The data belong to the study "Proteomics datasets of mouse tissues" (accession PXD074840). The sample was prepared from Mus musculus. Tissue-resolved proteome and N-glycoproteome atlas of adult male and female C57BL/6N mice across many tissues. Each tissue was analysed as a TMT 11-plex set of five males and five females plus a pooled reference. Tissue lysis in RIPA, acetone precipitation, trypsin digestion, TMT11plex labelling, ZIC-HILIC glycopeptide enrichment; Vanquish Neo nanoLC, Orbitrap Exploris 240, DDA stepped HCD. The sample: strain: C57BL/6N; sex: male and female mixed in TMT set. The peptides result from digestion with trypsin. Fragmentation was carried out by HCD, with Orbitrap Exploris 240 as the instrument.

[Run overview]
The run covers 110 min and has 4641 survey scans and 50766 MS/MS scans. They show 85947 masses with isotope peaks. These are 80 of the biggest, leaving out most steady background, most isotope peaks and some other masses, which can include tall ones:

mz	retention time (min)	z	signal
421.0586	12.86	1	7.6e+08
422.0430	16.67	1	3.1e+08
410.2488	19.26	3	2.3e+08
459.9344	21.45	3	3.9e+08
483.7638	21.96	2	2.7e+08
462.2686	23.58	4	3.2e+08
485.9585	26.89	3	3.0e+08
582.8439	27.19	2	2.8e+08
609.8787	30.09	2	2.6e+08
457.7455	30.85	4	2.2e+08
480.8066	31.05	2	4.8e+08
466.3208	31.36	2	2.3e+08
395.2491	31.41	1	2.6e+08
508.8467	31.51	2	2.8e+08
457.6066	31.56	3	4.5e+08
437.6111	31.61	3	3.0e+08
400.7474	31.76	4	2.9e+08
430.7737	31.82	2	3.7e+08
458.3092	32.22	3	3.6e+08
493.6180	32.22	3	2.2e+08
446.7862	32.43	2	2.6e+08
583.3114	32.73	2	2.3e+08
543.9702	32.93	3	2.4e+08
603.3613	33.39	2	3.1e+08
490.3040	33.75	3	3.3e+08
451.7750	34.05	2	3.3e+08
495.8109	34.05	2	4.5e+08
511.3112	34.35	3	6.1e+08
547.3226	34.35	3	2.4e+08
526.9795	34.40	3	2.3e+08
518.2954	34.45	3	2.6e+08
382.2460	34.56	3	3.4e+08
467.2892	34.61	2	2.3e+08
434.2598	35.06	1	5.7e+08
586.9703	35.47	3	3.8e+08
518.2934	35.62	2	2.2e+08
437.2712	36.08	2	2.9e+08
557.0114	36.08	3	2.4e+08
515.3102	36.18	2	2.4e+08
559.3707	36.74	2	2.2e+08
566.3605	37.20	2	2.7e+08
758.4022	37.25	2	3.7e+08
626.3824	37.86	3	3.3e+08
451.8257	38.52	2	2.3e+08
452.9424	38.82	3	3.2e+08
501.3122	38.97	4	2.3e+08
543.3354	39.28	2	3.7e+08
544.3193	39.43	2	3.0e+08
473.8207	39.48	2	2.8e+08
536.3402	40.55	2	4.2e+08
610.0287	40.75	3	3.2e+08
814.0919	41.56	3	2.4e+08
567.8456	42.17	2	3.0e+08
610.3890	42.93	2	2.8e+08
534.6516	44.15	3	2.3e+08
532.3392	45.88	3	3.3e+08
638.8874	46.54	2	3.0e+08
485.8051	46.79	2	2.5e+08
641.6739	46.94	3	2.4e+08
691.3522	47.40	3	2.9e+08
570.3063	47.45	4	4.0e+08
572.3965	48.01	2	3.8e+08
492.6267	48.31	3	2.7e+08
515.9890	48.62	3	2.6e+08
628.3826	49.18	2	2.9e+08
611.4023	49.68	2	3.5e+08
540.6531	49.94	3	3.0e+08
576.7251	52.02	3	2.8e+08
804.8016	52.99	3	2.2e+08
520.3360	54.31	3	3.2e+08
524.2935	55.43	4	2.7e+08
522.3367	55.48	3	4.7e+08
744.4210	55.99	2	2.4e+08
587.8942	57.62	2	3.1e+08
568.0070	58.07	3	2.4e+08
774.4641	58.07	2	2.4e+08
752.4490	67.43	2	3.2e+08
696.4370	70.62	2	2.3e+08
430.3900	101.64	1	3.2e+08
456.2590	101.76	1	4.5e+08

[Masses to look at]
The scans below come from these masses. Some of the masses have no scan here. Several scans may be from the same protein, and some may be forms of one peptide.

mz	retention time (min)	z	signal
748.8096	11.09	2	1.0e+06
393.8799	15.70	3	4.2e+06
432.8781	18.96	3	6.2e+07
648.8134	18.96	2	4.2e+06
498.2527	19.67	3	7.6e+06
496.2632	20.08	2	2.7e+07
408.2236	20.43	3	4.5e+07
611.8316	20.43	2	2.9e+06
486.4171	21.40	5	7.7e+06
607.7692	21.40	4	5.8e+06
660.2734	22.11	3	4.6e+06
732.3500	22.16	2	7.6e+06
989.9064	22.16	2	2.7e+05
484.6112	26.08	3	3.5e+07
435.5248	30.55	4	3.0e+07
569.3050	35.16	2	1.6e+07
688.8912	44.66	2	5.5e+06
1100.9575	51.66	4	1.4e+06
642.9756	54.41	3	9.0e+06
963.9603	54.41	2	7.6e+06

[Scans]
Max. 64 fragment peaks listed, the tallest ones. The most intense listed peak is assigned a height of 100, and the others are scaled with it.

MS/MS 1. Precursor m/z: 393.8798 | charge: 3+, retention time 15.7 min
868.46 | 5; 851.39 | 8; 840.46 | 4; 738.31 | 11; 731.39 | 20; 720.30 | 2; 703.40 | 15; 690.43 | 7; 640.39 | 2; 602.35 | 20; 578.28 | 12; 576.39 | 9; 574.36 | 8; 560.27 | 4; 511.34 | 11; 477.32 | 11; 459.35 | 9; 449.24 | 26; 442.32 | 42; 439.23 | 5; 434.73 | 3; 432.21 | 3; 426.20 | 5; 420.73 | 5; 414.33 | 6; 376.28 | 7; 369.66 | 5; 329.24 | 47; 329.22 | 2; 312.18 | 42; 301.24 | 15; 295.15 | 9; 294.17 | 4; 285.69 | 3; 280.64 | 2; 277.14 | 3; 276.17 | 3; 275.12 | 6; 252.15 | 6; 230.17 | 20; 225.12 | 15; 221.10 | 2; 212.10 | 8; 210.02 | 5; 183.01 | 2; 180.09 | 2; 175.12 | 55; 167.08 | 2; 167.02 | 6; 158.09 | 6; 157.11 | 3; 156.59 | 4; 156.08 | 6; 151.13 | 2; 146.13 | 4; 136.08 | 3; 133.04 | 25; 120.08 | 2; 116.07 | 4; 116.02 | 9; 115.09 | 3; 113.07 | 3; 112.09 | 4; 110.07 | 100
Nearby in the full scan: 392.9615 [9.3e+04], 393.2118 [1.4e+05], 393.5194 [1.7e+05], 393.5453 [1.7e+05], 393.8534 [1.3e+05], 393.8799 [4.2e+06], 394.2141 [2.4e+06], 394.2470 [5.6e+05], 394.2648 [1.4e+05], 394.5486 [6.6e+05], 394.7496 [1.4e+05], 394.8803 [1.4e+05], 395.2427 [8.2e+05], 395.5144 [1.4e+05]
Call: [+229.1629]-VLC[+57.0215]EHHR - 99%
Protein: Low-density lipoprotein receptor-related protein 2 (Lrp2, A2ARV4)
Annotated peaks:
y1: 175.12
y2: 312.18
y2++: 156.59
y3: 449.24
y3++: 225.12
y4: 578.28
y5: 738.31
y5++: 369.66
y6: 851.39
y6++: 426.20
b1: 329.24
b2: 442.32
b3: 602.35
b4: 731.39
b5: 868.46
b5++: 434.73
y1-H2O: 157.11
y1-NH3: 158.09
y2-H2O: 294.17
y2-NH3: 295.15
y3-NH3: 432.21
y4-H2O: 560.27
y4-H2O++: 280.64
y5-H2O: 720.30
a1: 301.24
a2: 414.33
a3: 574.36
a4: 703.40
a5: 840.46
int(HH): 275.12
Imm-H: 110.07
Imm-R-NH3: 112.09
Imm-C(cam): 133.04
tag ion: 230.17

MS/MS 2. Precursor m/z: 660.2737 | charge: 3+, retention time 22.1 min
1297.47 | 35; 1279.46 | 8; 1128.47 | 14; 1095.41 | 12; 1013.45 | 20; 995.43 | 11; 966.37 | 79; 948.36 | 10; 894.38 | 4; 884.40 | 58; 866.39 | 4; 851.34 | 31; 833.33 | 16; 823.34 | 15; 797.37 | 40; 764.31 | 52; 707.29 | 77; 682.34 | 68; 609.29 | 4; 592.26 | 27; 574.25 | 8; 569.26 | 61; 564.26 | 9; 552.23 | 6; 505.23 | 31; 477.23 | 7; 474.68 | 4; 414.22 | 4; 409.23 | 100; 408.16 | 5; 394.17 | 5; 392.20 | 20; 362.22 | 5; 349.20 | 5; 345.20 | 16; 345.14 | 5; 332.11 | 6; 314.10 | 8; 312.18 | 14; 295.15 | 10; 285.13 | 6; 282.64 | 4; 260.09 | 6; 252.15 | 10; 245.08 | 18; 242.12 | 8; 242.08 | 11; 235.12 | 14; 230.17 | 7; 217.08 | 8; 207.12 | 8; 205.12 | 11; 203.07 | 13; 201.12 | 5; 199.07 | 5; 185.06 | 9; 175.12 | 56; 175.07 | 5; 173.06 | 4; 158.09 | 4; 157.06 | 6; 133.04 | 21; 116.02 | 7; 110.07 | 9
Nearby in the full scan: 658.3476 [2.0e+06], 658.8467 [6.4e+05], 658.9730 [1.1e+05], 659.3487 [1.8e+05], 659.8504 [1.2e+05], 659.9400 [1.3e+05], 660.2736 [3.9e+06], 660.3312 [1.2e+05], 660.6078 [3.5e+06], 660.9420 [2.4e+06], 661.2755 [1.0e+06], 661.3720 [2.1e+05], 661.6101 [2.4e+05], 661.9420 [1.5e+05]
Call: [+229.1629]-DC[+57.0215]SDGSDESDLC[+57.0215]PHR - 99%
Protein: Low-density lipoprotein receptor-related protein 2 (Lrp2, A2ARV4)
Annotated peaks:
y1: 175.12
y2: 312.18
y3: 409.23
y3++: 205.12
y4: 569.26
y4++: 285.13
y5: 682.34
y6: 797.37
y7: 884.40
y8: 1013.45
y9: 1128.47
b1: 345.20
b2: 505.23
b3: 592.26
b4: 707.29
b5: 764.31
b6: 851.34
b7: 966.37
b8: 1095.41
b10: 1297.47
y1-NH3: 158.09
y2-NH3: 295.15
y3-NH3: 392.20
y4-NH3: 552.23
y7-H2O: 866.39
y8-H2O: 995.43
b3-H2O: 574.25
b6-H2O: 833.33
b7-H2O: 948.36
b10-H2O: 1279.46
a2: 477.23
a3: 564.26
a6: 823.34
int(DG): 173.06
int(SD-CO): 175.07
int(SD-H2O): 185.06
int(ES-H2O): 199.07
int(SD): 203.07
int(PH-CO): 207.12
int(ES): 217.08
int(PH): 235.12
int(SDG-H2O): 242.08
int(DE): 245.08
int(SDG): 260.09
int(SDE-H2O): 314.10
int(SDE): 332.11
Imm-H: 110.07
Imm-C(cam): 133.04
tag ion: 230.17

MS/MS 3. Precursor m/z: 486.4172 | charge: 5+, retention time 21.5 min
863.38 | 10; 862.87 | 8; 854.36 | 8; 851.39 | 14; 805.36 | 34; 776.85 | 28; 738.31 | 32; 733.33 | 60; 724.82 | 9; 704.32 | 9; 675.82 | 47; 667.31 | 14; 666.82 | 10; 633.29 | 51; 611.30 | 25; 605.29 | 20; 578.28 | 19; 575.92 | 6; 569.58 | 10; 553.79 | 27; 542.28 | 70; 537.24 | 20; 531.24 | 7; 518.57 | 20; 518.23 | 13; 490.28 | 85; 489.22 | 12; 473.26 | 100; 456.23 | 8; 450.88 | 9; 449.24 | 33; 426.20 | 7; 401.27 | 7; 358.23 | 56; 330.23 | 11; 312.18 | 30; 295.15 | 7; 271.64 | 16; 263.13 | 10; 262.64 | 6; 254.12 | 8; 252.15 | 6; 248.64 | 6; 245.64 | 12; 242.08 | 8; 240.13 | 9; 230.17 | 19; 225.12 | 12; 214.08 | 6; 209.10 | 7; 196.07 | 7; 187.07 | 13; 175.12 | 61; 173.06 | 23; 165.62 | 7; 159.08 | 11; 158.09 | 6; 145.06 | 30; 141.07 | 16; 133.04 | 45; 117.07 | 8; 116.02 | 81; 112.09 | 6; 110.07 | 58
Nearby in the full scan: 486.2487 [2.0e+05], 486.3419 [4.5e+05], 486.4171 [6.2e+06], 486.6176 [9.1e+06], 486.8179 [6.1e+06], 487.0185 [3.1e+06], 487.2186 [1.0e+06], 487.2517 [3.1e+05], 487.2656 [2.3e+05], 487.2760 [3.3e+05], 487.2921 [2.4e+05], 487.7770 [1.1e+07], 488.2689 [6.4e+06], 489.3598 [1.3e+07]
Against scan 1, the neutral mass is about 1248.43 Da heavier. The peaks in common include that scan's y1, y2, y3, y3++, y4, y5, y6 and y6++.
Call: [+229.1629]-QDC[+57.0215]ADGSDEDRVLC[+57.0215]EHHR - 99%
Protein: Low-density lipoprotein receptor-related protein 2 (Lrp2, A2ARV4)
Annotated peaks:
y1: 175.12
y2: 312.18
y3: 449.24
y3++: 225.12
y4: 578.28
y5: 738.31
y6: 851.39
y6++: 426.20
y8++: 553.79
y9++: 611.30
y10++: 675.82
y10+++: 450.88
y11++: 733.33
y11+++: 489.22
y12++: 776.85
y12+++: 518.23
y13++: 805.36
y13+++: 537.24
y14++: 862.87
b1: 358.23
b2: 473.26
b3: 633.29
b4: 704.32
y1-NH3: 158.09
y2-NH3: 295.15
y10-H2O++: 666.82
y10-NH3++: 667.31
y11-NH3++: 724.82
y14-NH3++: 854.36
b2-NH3: 456.23
a1: 330.23
a3: 605.29
int(GS-CO): 117.07
int(GS): 145.06
int(AD-CO): 159.08
int(DG): 173.06
int(AD): 187.07
Imm-H: 110.07
Imm-R-NH3: 112.09
Imm-C(cam): 133.04
tag ion: 230.17
y12+++ iso1: 518.57
y14++ iso1: 863.38

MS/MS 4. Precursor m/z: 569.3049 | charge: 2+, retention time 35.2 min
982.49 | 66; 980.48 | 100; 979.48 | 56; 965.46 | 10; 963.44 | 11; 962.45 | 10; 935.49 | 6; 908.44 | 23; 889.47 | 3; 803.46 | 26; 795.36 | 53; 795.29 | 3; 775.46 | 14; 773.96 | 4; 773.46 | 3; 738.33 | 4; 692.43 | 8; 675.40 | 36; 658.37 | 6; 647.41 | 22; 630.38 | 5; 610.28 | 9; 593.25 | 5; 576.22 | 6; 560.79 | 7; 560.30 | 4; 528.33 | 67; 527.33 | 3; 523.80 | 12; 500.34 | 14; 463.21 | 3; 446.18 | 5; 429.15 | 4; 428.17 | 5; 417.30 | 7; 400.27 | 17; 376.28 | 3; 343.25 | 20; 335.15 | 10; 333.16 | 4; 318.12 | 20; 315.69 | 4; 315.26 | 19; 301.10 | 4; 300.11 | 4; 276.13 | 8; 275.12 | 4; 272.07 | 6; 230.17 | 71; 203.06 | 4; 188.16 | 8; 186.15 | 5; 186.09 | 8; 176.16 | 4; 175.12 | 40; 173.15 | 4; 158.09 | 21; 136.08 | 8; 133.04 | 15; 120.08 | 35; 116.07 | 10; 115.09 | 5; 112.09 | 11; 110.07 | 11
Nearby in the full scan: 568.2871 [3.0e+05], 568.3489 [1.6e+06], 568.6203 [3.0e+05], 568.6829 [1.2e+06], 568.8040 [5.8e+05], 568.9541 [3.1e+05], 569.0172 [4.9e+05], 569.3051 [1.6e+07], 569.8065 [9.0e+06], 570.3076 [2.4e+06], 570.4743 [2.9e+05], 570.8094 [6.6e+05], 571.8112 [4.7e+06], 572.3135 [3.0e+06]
Call: [+229.1629]-LGQFQC[+57.0215]R - 99%
Protein: Low-density lipoprotein receptor-related protein 2 (Lrp2, A2ARV4)
Annotated peaks:
y1: 175.12
y2: 335.15
y3: 463.21
y4: 610.28
y5: 738.33
y6: 795.36
b1: 343.25
b2: 400.27
b3: 528.33
b4: 675.40
b5: 803.46
y1-NH3: 158.09
y2-NH3: 318.12
y3-NH3: 446.18
y4-NH3: 593.25
b4-NH3: 658.37
a1: 315.26
a3: 500.34
a4: 647.41
a5: 775.46
parent-H2O++: 560.30
parent-NH3++: 560.79
int(GQ): 186.09
int(QF): 276.13
int(GQF): 333.16
Imm-R-NH3: 112.09
Imm-F: 120.08
Imm-C(cam): 133.04
tag ion: 230.17

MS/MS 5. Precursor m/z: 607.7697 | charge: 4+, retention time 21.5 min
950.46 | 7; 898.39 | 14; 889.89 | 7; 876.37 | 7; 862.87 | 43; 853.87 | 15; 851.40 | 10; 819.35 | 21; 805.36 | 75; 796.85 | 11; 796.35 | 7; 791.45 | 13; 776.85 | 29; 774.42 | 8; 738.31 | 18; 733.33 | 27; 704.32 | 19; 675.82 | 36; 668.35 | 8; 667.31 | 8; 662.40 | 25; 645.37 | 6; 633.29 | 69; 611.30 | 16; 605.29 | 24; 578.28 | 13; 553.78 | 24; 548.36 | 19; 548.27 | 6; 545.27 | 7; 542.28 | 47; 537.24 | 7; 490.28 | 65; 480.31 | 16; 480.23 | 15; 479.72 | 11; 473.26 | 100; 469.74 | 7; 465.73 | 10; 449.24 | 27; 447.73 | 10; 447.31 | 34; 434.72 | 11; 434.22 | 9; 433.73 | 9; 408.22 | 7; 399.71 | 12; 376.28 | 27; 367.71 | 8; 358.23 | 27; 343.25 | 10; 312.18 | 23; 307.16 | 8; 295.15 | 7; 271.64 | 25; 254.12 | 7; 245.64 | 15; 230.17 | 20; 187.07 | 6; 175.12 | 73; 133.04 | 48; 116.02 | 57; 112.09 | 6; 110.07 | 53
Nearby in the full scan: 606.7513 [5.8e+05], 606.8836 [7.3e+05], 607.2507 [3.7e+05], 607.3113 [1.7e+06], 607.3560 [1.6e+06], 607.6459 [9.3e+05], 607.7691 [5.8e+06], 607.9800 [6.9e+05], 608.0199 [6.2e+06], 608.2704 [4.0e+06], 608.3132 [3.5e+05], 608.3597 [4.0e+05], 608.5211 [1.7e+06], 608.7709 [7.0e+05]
The same neutral mass as scan 3, at another charge and at about the same time. The peaks in common include scan 3's y8++, y9++, y10++, y11++, y12++, y13++, y13+++ and y14++.
Call: [+229.1629]-QDC[+57.0215]ADGSDEDRVLC[+57.0215]EHHR - 99%
Protein: Low-density lipoprotein receptor-related protein 2 (Lrp2, A2ARV4)
Annotated peaks:
y1: 175.12
y2: 312.18
y3: 449.24
y4: 578.28
y5: 738.31
y6: 851.40
y7: 950.46
y8++: 553.78
y9++: 611.30
y10++: 675.82
y11++: 733.33
y12++: 776.85
y13++: 805.36
y13+++: 537.24
y14++: 862.87
y15++: 898.39
b1: 358.23
b2: 473.26
b3: 633.29
b4: 704.32
b5: 819.35
b6: 876.37
y2-NH3: 295.15
y8-NH3++: 545.27
y13-H2O++: 796.35
y13-NH3++: 796.85
y14-H2O++: 853.87
y15-NH3++: 889.89
a3: 605.29
int(AD): 187.07
Imm-H: 110.07
Imm-R-NH3: 112.09
Imm-C(cam): 133.04
tag ion: 230.17

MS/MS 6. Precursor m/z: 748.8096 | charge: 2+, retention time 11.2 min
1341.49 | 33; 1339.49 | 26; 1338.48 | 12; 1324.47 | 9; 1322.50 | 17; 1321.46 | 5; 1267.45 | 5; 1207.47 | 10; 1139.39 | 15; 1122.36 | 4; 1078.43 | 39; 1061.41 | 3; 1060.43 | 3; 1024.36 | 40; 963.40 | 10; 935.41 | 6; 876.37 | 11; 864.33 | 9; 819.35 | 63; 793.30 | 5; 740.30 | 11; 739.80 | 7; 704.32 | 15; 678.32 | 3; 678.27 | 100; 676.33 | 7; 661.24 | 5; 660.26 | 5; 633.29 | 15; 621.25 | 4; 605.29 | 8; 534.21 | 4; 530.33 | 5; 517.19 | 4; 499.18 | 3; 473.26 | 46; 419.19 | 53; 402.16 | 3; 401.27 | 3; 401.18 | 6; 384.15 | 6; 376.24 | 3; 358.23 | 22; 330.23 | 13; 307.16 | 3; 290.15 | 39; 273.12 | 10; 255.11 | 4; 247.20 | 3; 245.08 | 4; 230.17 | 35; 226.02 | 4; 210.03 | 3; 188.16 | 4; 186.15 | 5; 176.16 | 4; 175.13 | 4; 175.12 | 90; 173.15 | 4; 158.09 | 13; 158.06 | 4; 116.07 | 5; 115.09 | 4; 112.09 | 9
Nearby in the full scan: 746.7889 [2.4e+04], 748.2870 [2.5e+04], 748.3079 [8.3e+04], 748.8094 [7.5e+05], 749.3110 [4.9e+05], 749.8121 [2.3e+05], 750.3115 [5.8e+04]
Against scan 3, this peptide measures about 931.44 Da lighter. Shared peaks include that scan's b1, b2, b3, b4 and y1.
Call: [+229.1629]-QDC[+57.0215]ADGSDEDR - 99%
Protein: Low-density lipoprotein receptor-related protein 2 (Lrp2, A2ARV4)
Annotated peaks:
y1: 175.12
y2: 290.15
y3: 419.19
y4: 534.21
y5: 621.25
y6: 678.27
y7: 793.30
y8: 864.33
y9: 1024.36
y10: 1139.39
b1: 358.23
b2: 473.26
b3: 633.29
b4: 704.32
b5: 819.35
b6: 876.37
b7: 963.40
b8: 1078.43
b9: 1207.47
b10: 1322.50
y1-NH3: 158.09
y2-NH3: 273.12
y3-H2O: 401.18
y3-NH3: 402.16
y4-NH3: 517.19
y6-H2O: 660.26
y6-NH3: 661.24
y10-NH3: 1122.36
b8-H2O: 1060.43
b8-NH3: 1061.41
a1: 330.23
a3: 605.29
a4: 676.33
a7: 935.41
parent-H2O++: 739.80
parent-NH3++: 740.30
int(DE): 245.08
Imm-R-NH3: 112.09
tag ion: 230.17

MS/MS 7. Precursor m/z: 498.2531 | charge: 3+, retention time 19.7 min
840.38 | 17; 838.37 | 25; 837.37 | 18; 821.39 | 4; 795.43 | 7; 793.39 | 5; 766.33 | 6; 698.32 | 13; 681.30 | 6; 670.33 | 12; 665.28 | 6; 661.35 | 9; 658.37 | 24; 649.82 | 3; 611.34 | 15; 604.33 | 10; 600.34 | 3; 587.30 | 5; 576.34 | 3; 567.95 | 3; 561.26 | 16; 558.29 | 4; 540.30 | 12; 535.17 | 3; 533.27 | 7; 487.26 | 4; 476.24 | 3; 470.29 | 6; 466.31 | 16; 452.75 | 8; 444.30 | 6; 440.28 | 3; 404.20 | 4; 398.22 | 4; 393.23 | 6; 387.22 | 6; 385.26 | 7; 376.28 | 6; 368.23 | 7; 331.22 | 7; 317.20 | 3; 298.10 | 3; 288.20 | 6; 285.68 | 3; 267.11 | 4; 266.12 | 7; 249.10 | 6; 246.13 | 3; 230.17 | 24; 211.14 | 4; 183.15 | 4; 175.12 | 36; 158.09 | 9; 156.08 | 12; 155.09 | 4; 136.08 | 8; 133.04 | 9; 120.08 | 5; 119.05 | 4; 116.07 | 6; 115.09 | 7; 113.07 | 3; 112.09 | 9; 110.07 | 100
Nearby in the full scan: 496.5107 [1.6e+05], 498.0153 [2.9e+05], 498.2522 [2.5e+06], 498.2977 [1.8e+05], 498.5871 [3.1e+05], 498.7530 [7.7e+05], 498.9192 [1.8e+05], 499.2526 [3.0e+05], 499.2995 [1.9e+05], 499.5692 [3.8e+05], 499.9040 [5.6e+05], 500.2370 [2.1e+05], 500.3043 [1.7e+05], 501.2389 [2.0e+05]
Call: [+229.1629]-C[+57.0215]GNHHC[+57.0215]IPLR - 99%
Protein: Low-density lipoprotein receptor-related protein 2 (Lrp2, A2ARV4)
Annotated peaks:
y1: 175.12
y2: 288.20
y3: 385.26
y5: 658.37
y6: 795.43
y6++: 398.22
b3: 561.26
b4: 698.32
y1-NH3: 158.09
y3-NH3: 368.23
b4-NH3: 681.30
a3: 533.27
a4: 670.33
Imm-H: 110.07
Imm-R-NH3: 112.09
Imm-C(cam): 133.04
tag ion: 230.17

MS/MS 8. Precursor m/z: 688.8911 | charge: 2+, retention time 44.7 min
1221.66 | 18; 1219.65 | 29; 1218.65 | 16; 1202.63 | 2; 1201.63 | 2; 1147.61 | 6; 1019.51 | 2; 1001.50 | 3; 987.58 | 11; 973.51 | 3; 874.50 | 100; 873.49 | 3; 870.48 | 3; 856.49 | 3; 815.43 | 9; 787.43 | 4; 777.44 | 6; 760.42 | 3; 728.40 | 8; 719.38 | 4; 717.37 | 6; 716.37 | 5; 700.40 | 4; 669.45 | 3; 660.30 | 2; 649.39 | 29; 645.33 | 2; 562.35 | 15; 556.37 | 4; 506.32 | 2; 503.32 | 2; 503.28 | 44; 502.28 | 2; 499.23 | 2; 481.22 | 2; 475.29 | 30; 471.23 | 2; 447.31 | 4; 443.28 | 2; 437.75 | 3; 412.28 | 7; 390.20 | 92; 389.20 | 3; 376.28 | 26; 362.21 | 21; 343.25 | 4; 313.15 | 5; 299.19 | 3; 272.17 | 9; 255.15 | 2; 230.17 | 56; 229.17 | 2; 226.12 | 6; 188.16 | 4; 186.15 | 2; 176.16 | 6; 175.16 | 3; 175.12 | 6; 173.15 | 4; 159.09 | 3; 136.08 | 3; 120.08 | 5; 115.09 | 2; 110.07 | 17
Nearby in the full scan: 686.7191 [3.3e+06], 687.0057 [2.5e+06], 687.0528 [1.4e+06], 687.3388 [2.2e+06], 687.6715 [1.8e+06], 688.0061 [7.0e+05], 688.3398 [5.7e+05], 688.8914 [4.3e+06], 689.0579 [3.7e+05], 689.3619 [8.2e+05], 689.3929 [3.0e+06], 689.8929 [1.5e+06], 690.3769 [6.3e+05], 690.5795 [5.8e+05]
Call: [+229.1629]-C[+57.0215]IPQSWK[+229.1629] - 99%
Protein: Low-density lipoprotein receptor-related protein 2 (Lrp2, A2ARV4)
Annotated peaks:
y1: 376.28
y2: 562.35
y3: 649.39
y4: 777.44
y5: 874.50
y5++: 437.75
y6: 987.58
b1: 390.20
b2: 503.28
b4: 728.40
b5: 815.43
b6: 1001.50
y4-NH3: 760.42
y5-H2O: 856.49
a1: 362.21
a2: 475.29
a4: 700.40
a5: 787.43
a6: 973.51
int(PQ): 226.12
int(PQS): 313.15
int(PQSW): 499.23
Imm-W: 159.09
tag ion: 230.17

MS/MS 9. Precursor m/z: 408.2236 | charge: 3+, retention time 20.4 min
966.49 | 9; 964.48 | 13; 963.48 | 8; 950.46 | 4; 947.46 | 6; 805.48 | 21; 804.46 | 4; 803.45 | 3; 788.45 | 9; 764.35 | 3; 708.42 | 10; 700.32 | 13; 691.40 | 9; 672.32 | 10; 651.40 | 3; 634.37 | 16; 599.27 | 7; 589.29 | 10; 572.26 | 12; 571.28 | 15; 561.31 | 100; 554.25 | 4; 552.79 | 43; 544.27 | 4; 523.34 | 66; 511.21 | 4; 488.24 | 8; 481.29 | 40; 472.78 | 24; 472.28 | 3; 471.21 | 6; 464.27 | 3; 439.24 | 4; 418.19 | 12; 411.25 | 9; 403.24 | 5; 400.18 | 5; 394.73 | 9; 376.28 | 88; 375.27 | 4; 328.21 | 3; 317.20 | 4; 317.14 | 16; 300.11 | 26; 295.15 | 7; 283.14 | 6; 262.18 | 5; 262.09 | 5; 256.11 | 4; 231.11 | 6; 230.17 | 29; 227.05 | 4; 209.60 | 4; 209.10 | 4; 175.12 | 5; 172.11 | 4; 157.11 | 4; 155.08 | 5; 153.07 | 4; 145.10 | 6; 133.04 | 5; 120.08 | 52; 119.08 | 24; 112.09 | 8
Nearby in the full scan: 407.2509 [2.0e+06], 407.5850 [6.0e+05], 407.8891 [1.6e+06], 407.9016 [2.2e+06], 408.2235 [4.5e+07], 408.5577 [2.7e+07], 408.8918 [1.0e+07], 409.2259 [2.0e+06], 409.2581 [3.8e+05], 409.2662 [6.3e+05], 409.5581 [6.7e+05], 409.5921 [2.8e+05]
Call: TC[+57.0215]RPGQFK[+229.1629] - 99%
Protein: Low-density lipoprotein receptor-related protein 2 (Lrp2, A2ARV4)
Annotated peaks:
y1: 376.28
y2: 523.34
y2++: 262.18
y3: 651.40
y4: 708.42
y5: 805.48
y5++: 403.24
y6++: 481.29
y7++: 561.31
b2: 262.09
b3: 418.19
b3++: 209.60
b5: 572.26
b6: 700.32
y3-NH3: 634.37
y4-NH3: 691.40
y5-NH3: 788.45
y5-NH3++: 394.73
y6-NH3++: 472.78
y7-NH3++: 552.79
b3-H2O: 400.18
b5-H2O: 554.25
a5: 544.27
a6: 672.32
int(PG): 155.08
int(PGQ): 283.14
int(C[+57.0215]R): 317.14
int(RPGQ): 439.24
int(C[+57.0215]RPG): 471.21
Imm-R-NH3: 112.09
Imm-F: 120.08
Imm-C(cam): 133.04
tag ion: 230.17

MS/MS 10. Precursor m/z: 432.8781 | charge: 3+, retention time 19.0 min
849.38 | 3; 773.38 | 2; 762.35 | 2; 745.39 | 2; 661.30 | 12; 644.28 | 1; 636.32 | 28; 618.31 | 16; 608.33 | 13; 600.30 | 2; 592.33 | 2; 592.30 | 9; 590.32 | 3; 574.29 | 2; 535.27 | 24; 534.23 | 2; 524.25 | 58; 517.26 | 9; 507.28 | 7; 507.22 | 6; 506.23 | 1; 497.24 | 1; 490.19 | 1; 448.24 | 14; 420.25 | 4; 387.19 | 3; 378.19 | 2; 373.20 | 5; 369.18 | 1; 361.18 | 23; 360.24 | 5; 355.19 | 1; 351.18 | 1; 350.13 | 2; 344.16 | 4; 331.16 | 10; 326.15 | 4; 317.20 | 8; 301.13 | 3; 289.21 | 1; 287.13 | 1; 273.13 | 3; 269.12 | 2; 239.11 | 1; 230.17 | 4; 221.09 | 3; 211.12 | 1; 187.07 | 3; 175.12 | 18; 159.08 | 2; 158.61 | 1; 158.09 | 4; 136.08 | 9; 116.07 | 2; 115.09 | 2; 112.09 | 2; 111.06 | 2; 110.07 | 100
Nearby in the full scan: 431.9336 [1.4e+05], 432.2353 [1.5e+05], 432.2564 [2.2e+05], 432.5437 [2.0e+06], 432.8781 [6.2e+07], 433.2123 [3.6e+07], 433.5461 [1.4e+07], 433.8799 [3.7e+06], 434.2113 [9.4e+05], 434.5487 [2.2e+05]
Call: [+229.1629]-SMSTHYGER - 99%
Protein: Low-density lipoprotein receptor-related protein 2 (Lrp2, A2ARV4)
Annotated peaks:
y1: 175.12
y3: 361.18
y4: 524.25
y5: 661.30
y5++: 331.16
y6: 762.35
y7: 849.38
b1: 317.20
b2: 448.24
b3: 535.27
b4: 636.32
b5: 773.38
b5++: 387.19
b7++: 497.24
y1-NH3: 158.09
y2-NH3: 287.13
y3-NH3: 344.16
y4-H2O: 506.23
y4-NH3: 507.22
y5-NH3: 644.28
b3-H2O: 517.26
b4-H2O: 618.31
b5-H2O++: 378.19
a1: 289.21
a2: 420.25
a3: 507.28
a4: 608.33
a5: 745.39
int(GE-CO): 159.08
int(GE): 187.07
int(TH-CO): 211.12
int(YG): 221.09
int(TH): 239.11
int(HY-CO): 273.13
int(HY): 301.13
int(STH): 326.15
int(YGE): 350.13
Imm-H: 110.07
Imm-R-NH3: 112.09
Imm-Y: 136.08
tag ion: 230.17

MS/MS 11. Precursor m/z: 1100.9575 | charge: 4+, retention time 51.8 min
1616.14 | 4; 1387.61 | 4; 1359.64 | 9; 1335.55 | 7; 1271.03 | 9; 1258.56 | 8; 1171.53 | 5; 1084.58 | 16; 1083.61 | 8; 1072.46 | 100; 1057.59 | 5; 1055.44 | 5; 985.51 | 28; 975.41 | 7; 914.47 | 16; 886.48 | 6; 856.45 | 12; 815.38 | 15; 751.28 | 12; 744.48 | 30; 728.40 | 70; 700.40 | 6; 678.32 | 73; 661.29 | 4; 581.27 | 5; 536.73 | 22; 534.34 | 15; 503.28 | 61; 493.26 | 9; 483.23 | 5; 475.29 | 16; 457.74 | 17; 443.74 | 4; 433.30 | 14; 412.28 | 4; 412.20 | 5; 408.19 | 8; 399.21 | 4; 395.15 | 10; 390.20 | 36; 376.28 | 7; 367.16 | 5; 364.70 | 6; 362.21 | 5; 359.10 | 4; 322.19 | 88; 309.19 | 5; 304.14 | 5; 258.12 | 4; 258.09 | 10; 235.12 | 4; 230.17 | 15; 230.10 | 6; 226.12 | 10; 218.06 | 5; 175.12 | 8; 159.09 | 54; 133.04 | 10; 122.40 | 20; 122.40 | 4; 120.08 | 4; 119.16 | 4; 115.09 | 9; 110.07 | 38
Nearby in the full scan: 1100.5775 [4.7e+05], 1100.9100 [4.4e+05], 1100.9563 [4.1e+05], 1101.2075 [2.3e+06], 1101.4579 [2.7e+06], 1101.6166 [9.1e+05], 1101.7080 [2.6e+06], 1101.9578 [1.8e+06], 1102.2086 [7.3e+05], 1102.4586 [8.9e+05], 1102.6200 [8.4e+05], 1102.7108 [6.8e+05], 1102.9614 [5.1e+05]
Call: [+229.1629]-C[+57.0215]IPQWAVC[+57.0215]NGFDDC[+57.0215]RDNSDEQGC[+57.0215]ESVPC[+57.0215]HPSGDFR - 90%
Protein: Low-density lipoprotein receptor-related protein 2 (Lrp2, A2ARV4)
Annotated peaks:
y1: 175.12
y2: 322.19
y5: 581.27
y6: 678.32
y7: 815.38
y7++: 408.19
y8: 975.41
y9: 1072.46
y9++: 536.73
y10: 1171.53
y11: 1258.56
y12: 1387.61
b1: 390.20
b2: 503.28
b4: 728.40
b5: 914.47
b6: 985.51
b7: 1084.58
y6-NH3: 661.29
y9-NH3: 1055.44
a1: 362.21
a2: 475.29
a4: 700.40
a5: 886.48
int(GC[+57.0215]): 218.06
int(PQ): 226.12
int(PC[+57.0215]-CO): 230.10
int(HP): 235.12
int(PC[+57.0215]): 258.09
int(WA): 258.12
int(PC[+57.0215]H): 395.15
int(PQW): 412.20
int(PQWA): 483.23
Imm-H: 110.07
Imm-F: 120.08
Imm-C(cam): 133.04
Imm-W: 159.09
tag ion: 230.17

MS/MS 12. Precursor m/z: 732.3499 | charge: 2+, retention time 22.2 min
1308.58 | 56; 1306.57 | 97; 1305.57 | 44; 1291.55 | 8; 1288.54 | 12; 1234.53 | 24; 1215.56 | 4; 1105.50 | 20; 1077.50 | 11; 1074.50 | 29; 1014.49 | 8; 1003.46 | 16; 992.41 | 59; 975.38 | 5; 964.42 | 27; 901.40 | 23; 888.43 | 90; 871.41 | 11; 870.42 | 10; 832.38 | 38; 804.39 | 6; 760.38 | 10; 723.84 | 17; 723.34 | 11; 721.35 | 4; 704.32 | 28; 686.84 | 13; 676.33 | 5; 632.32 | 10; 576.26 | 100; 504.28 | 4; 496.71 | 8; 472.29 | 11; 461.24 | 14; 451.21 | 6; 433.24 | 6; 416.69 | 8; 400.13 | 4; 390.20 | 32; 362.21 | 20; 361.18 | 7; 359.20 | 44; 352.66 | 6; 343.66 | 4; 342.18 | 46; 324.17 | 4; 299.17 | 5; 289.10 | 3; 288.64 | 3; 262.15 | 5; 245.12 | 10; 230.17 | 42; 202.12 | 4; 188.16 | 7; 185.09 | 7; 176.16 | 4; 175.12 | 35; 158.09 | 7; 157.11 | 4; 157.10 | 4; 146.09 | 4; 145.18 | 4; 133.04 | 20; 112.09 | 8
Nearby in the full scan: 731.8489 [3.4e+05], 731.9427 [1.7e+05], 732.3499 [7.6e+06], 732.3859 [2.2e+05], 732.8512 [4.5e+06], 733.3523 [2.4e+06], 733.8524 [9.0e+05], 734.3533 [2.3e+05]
Call: [+229.1629]-C[+57.0215]ADQQC[+57.0215]IPSR - 99%
Protein: Low-density lipoprotein receptor-related protein 2 (Lrp2, A2ARV4)
Annotated peaks:
y1: 175.12
y2: 262.15
y3: 359.20
y4: 472.29
y5: 632.32
y6: 760.38
y7: 888.43
y8: 1003.46
y9: 1074.50
b1: 390.20
b2: 461.24
b3: 576.26
b4: 704.32
b5: 832.38
b6: 992.41
b7: 1105.50
y1-H2O: 157.11
y1-NH3: 158.09
y2-NH3: 245.12
y3-NH3: 342.18
y7-H2O: 870.42
y7-NH3: 871.41
b6-NH3: 975.38
a1: 362.21
a2: 433.24
a4: 676.33
a5: 804.39
a6: 964.42
a7: 1077.50
parent-H2O++: 723.34
parent-NH3++: 723.84
int(PS-CO): 157.10
int(PS): 185.09
int(QC[+57.0215]): 289.10
Imm-R-NH3: 112.09
Imm-C(cam): 133.04
tag ion: 230.17

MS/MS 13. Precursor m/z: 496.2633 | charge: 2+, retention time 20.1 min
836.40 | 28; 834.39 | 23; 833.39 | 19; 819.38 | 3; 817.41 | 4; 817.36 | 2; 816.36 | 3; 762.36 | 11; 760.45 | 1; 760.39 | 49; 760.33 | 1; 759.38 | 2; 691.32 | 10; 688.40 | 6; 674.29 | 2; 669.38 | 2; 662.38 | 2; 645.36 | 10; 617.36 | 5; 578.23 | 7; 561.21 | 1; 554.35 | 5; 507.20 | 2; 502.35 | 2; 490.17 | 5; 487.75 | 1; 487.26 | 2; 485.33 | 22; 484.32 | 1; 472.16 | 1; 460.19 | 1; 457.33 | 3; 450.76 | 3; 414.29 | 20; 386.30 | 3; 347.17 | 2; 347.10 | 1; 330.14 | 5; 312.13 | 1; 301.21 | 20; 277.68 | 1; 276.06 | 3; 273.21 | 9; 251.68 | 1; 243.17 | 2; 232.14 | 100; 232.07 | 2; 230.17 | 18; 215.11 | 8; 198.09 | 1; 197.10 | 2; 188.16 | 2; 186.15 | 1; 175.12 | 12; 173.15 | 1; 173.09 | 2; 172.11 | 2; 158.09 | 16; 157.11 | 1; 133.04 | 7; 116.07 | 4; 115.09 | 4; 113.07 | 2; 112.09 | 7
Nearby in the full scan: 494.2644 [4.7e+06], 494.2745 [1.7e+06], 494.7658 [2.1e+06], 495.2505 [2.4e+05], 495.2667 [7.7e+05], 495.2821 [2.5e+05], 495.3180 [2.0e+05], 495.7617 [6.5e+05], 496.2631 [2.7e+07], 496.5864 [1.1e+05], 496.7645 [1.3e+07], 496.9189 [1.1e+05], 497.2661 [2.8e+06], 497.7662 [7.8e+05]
Call: [+229.1629]-ALAC[+57.0215]DGR - 99%
Protein: Low-density lipoprotein receptor-related protein 2 (Lrp2, A2ARV4)
Annotated peaks:
y1: 175.12
y2: 232.14
y3: 347.17
y4: 507.20
y5: 578.23
y6: 691.32
b1: 301.21
b2: 414.29
b3: 485.33
b4: 645.36
b5: 760.39
b6: 817.41
y1-H2O: 157.11
y1-NH3: 158.09
y2-NH3: 215.11
y3-NH3: 330.14
y4-NH3: 490.17
y5-NH3: 561.21
y6-NH3: 674.29
a1: 273.21
a2: 386.30
a3: 457.33
a4: 617.36
parent-H2O++: 487.26
parent-NH3++: 487.75
int(AC[+57.0215]): 232.07
int(C[+57.0215]D): 276.06
int(AC[+57.0215]D): 347.10
int(LAC[+57.0215]D): 460.19
Imm-R-NH3: 112.09
Imm-C(cam): 133.04
tag ion: 230.17

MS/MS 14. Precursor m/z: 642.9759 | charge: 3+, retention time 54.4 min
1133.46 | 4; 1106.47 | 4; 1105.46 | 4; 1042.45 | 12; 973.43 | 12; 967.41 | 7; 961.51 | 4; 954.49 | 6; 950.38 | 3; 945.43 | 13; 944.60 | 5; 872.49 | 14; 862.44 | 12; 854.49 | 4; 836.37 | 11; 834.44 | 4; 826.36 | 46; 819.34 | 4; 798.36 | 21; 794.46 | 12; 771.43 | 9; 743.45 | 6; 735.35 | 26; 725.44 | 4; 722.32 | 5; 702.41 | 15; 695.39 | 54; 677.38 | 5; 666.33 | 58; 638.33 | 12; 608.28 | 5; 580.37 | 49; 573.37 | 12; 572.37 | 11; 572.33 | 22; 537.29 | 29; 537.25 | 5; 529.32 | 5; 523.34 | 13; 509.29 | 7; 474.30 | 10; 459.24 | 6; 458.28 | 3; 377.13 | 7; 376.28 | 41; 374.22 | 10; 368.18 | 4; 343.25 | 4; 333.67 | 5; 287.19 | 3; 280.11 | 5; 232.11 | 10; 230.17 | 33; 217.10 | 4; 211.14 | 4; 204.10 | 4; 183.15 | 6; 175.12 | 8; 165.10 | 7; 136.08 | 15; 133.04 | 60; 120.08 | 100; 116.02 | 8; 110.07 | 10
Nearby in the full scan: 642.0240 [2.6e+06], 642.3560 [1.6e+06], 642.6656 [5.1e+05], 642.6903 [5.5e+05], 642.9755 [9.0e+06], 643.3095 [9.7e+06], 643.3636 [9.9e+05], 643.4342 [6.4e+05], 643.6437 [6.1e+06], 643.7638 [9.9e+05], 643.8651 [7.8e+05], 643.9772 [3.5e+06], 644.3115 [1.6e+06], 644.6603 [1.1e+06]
Call: [+229.1629]-GSYEC[+57.0215]FC[+57.0215]VDGFK[+229.1629] - 99%
Protein: Low-density lipoprotein receptor-related protein 2 (Lrp2, A2ARV4)
Annotated peaks:
y1: 376.28
y2: 523.34
y3: 580.37
y4: 695.39
y5: 794.46
y6: 954.49
b1: 287.19
b2: 374.22
b3: 537.29
b4: 666.33
b5: 826.36
b6: 973.43
b7: 1133.46
y4-H2O: 677.38
a3: 509.29
a4: 638.33
a5: 798.36
a6: 945.43
a7: 1105.46
Imm-F: 120.08
Imm-C(cam): 133.04
Imm-Y: 136.08
tag ion: 230.17
a7 iso1: 1106.47

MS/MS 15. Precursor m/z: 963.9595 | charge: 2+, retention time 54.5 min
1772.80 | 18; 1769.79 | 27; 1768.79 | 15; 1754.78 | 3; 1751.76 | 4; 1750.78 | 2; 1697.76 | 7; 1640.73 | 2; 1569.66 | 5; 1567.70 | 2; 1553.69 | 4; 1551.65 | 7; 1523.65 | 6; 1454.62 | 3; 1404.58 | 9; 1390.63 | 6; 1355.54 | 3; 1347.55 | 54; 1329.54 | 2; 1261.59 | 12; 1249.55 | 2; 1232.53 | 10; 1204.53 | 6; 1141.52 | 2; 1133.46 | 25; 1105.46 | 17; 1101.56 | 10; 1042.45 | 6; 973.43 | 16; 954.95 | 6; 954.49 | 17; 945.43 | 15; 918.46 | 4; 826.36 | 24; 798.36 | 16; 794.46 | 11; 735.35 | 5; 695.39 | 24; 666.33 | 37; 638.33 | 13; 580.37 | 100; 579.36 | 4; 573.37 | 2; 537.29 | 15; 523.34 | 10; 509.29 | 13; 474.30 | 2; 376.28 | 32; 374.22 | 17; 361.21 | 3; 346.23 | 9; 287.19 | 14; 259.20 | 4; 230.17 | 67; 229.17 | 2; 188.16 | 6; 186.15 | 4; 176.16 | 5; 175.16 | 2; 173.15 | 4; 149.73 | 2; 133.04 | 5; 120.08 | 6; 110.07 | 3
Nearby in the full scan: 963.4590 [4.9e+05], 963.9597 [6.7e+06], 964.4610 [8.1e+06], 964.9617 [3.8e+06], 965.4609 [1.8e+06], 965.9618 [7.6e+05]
The same neutral mass as scan 14, in a different charge state and at about the same time. The peaks in common include scan 14's b6, b7, y1, y2, y3, y4, y5 and y6.
Call: [+229.1629]-GSYEC[+57.0215]FC[+57.0215]VDGFK[+229.1629] - 99%
Protein: Low-density lipoprotein receptor-related protein 2 (Lrp2, A2ARV4)
Annotated peaks:
y1: 376.28
y2: 523.34
y3: 580.37
y4: 695.39
y5: 794.46
y6: 954.49
y7: 1101.56
y8: 1261.59
y9: 1390.63
y10: 1553.69
y11: 1640.73
b1: 287.19
b2: 374.22
b3: 537.29
b4: 666.33
b5: 826.36
b6: 973.43
b7: 1133.46
b8: 1232.53
b9: 1347.55
b10: 1404.58
b11: 1551.65
b9-H2O: 1329.54
a1: 259.20
a2: 346.23
a3: 509.29
a4: 638.33
a5: 798.36
a6: 945.43
a7: 1105.46
a8: 1204.53
a11: 1523.65
parent-H2O++: 954.95
Imm-F: 120.08
Imm-C(cam): 133.04
tag ion: 230.17

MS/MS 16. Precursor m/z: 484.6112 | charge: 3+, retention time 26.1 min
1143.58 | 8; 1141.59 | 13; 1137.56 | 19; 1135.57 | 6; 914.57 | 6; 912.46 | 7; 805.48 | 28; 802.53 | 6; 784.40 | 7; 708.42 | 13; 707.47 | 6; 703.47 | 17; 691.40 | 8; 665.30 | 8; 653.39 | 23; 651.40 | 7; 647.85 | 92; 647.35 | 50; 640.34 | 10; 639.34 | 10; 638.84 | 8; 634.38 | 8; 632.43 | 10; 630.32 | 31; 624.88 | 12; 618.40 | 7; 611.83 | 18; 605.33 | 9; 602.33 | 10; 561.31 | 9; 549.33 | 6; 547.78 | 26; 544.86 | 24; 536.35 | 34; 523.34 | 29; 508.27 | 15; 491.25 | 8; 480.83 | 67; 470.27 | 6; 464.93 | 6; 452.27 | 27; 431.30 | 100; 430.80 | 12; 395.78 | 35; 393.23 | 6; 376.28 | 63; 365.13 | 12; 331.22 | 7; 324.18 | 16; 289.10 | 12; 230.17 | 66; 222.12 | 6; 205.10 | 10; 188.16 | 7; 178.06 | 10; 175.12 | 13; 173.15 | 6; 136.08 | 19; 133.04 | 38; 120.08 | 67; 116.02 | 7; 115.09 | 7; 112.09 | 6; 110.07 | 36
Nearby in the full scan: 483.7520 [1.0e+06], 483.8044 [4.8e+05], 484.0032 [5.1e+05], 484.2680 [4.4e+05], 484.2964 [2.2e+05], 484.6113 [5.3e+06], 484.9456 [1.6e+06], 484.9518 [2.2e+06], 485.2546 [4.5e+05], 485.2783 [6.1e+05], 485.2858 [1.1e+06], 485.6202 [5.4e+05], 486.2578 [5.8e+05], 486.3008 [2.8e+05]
Relative to scan 9, this peptide measures about 229.16 Da heavier. Shared peaks include scan 9's y1, y2, y3, y4, y5 and y7++. Moved by the same mass, divided by the ion's charge: scan 9's b2 to 491.25, b3 to 647.35, b3++ to 324.18.
Call: [+229.1629]-TC[+57.0215]RPGQFK[+229.1629] - 99%
Protein: Low-density lipoprotein receptor-related protein 2 (Lrp2, A2ARV4)
Annotated peaks:
y1: 376.28
y2: 523.34
y3: 651.40
y4: 708.42
y5: 805.48
y7++: 561.31
b1: 331.22
b2: 491.25
b3: 647.35
b3++: 324.18
y3-NH3: 634.38
y4-NH3: 691.40
b3-NH3: 630.32
b5-NH3: 784.40
b6-NH3: 912.46
Imm-R-NH3: 112.09
Imm-F: 120.08
Imm-C(cam): 133.04
tag ion: 230.17

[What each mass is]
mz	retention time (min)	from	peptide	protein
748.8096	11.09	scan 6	[+229.1629]-QDC[+57.0215]ADGSDEDR	Lrp2
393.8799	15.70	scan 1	[+229.1629]-VLC[+57.0215]EHHR	Lrp2
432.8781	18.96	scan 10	[+229.1629]-SMSTHYGER	Lrp2
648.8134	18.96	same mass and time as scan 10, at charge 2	[+229.1629]-SMSTHYGER	Lrp2
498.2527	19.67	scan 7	[+229.1629]-C[+57.0215]GNHHC[+57.0215]IPLR	Lrp2
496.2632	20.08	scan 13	[+229.1629]-ALAC[+57.0215]DGR	Lrp2
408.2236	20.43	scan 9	TC[+57.0215]RPGQFK[+229.1629]	Lrp2
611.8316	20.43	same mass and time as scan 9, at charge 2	TC[+57.0215]RPGQFK[+229.1629]	Lrp2
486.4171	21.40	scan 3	[+229.1629]-QDC[+57.0215]ADGSDEDRVLC[+57.0215]EHHR	Lrp2
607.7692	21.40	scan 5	[+229.1629]-QDC[+57.0215]ADGSDEDRVLC[+57.0215]EHHR	Lrp2
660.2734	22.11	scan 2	[+229.1629]-DC[+57.0215]SDGSDESDLC[+57.0215]PHR	Lrp2
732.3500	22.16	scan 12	[+229.1629]-C[+57.0215]ADQQC[+57.0215]IPSR	Lrp2
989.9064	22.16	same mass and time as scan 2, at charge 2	[+229.1629]-DC[+57.0215]SDGSDESDLC[+57.0215]PHR	Lrp2
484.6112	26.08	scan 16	[+229.1629]-TC[+57.0215]RPGQFK[+229.1629]	Lrp2
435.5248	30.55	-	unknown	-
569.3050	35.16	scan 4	[+229.1629]-LGQFQC[+57.0215]R	Lrp2
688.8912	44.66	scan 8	[+229.1629]-C[+57.0215]IPQSWK[+229.1629]	Lrp2
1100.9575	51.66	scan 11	[+229.1629]-C[+57.0215]IPQWAVC[+57.0215]NGFDDC[+57.0215]RDNSDEQGC[+57.0215]ESVPC[+57.0215]HPSGDFR	Lrp2
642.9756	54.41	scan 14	[+229.1629]-GSYEC[+57.0215]FC[+57.0215]VDGFK[+229.1629]	Lrp2
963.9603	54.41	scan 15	[+229.1629]-GSYEC[+57.0215]FC[+57.0215]VDGFK[+229.1629]	Lrp2

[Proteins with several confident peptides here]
- Scans 1, 2, 3, 4, 5, 6, 7, 8, 9, 10, 11, 12, 13, 14, 15 and 16: 13 peptides of Low-density lipoprotein receptor-related protein 2 (Lrp2, A2ARV4). These scans cover residues 3539-3553, 3557-3563, 3578-3595, 3636-3643, 3649-3655, 3694-3738, 3768-3777, 3816-3822 and 4028-4048 of its 4660 residues.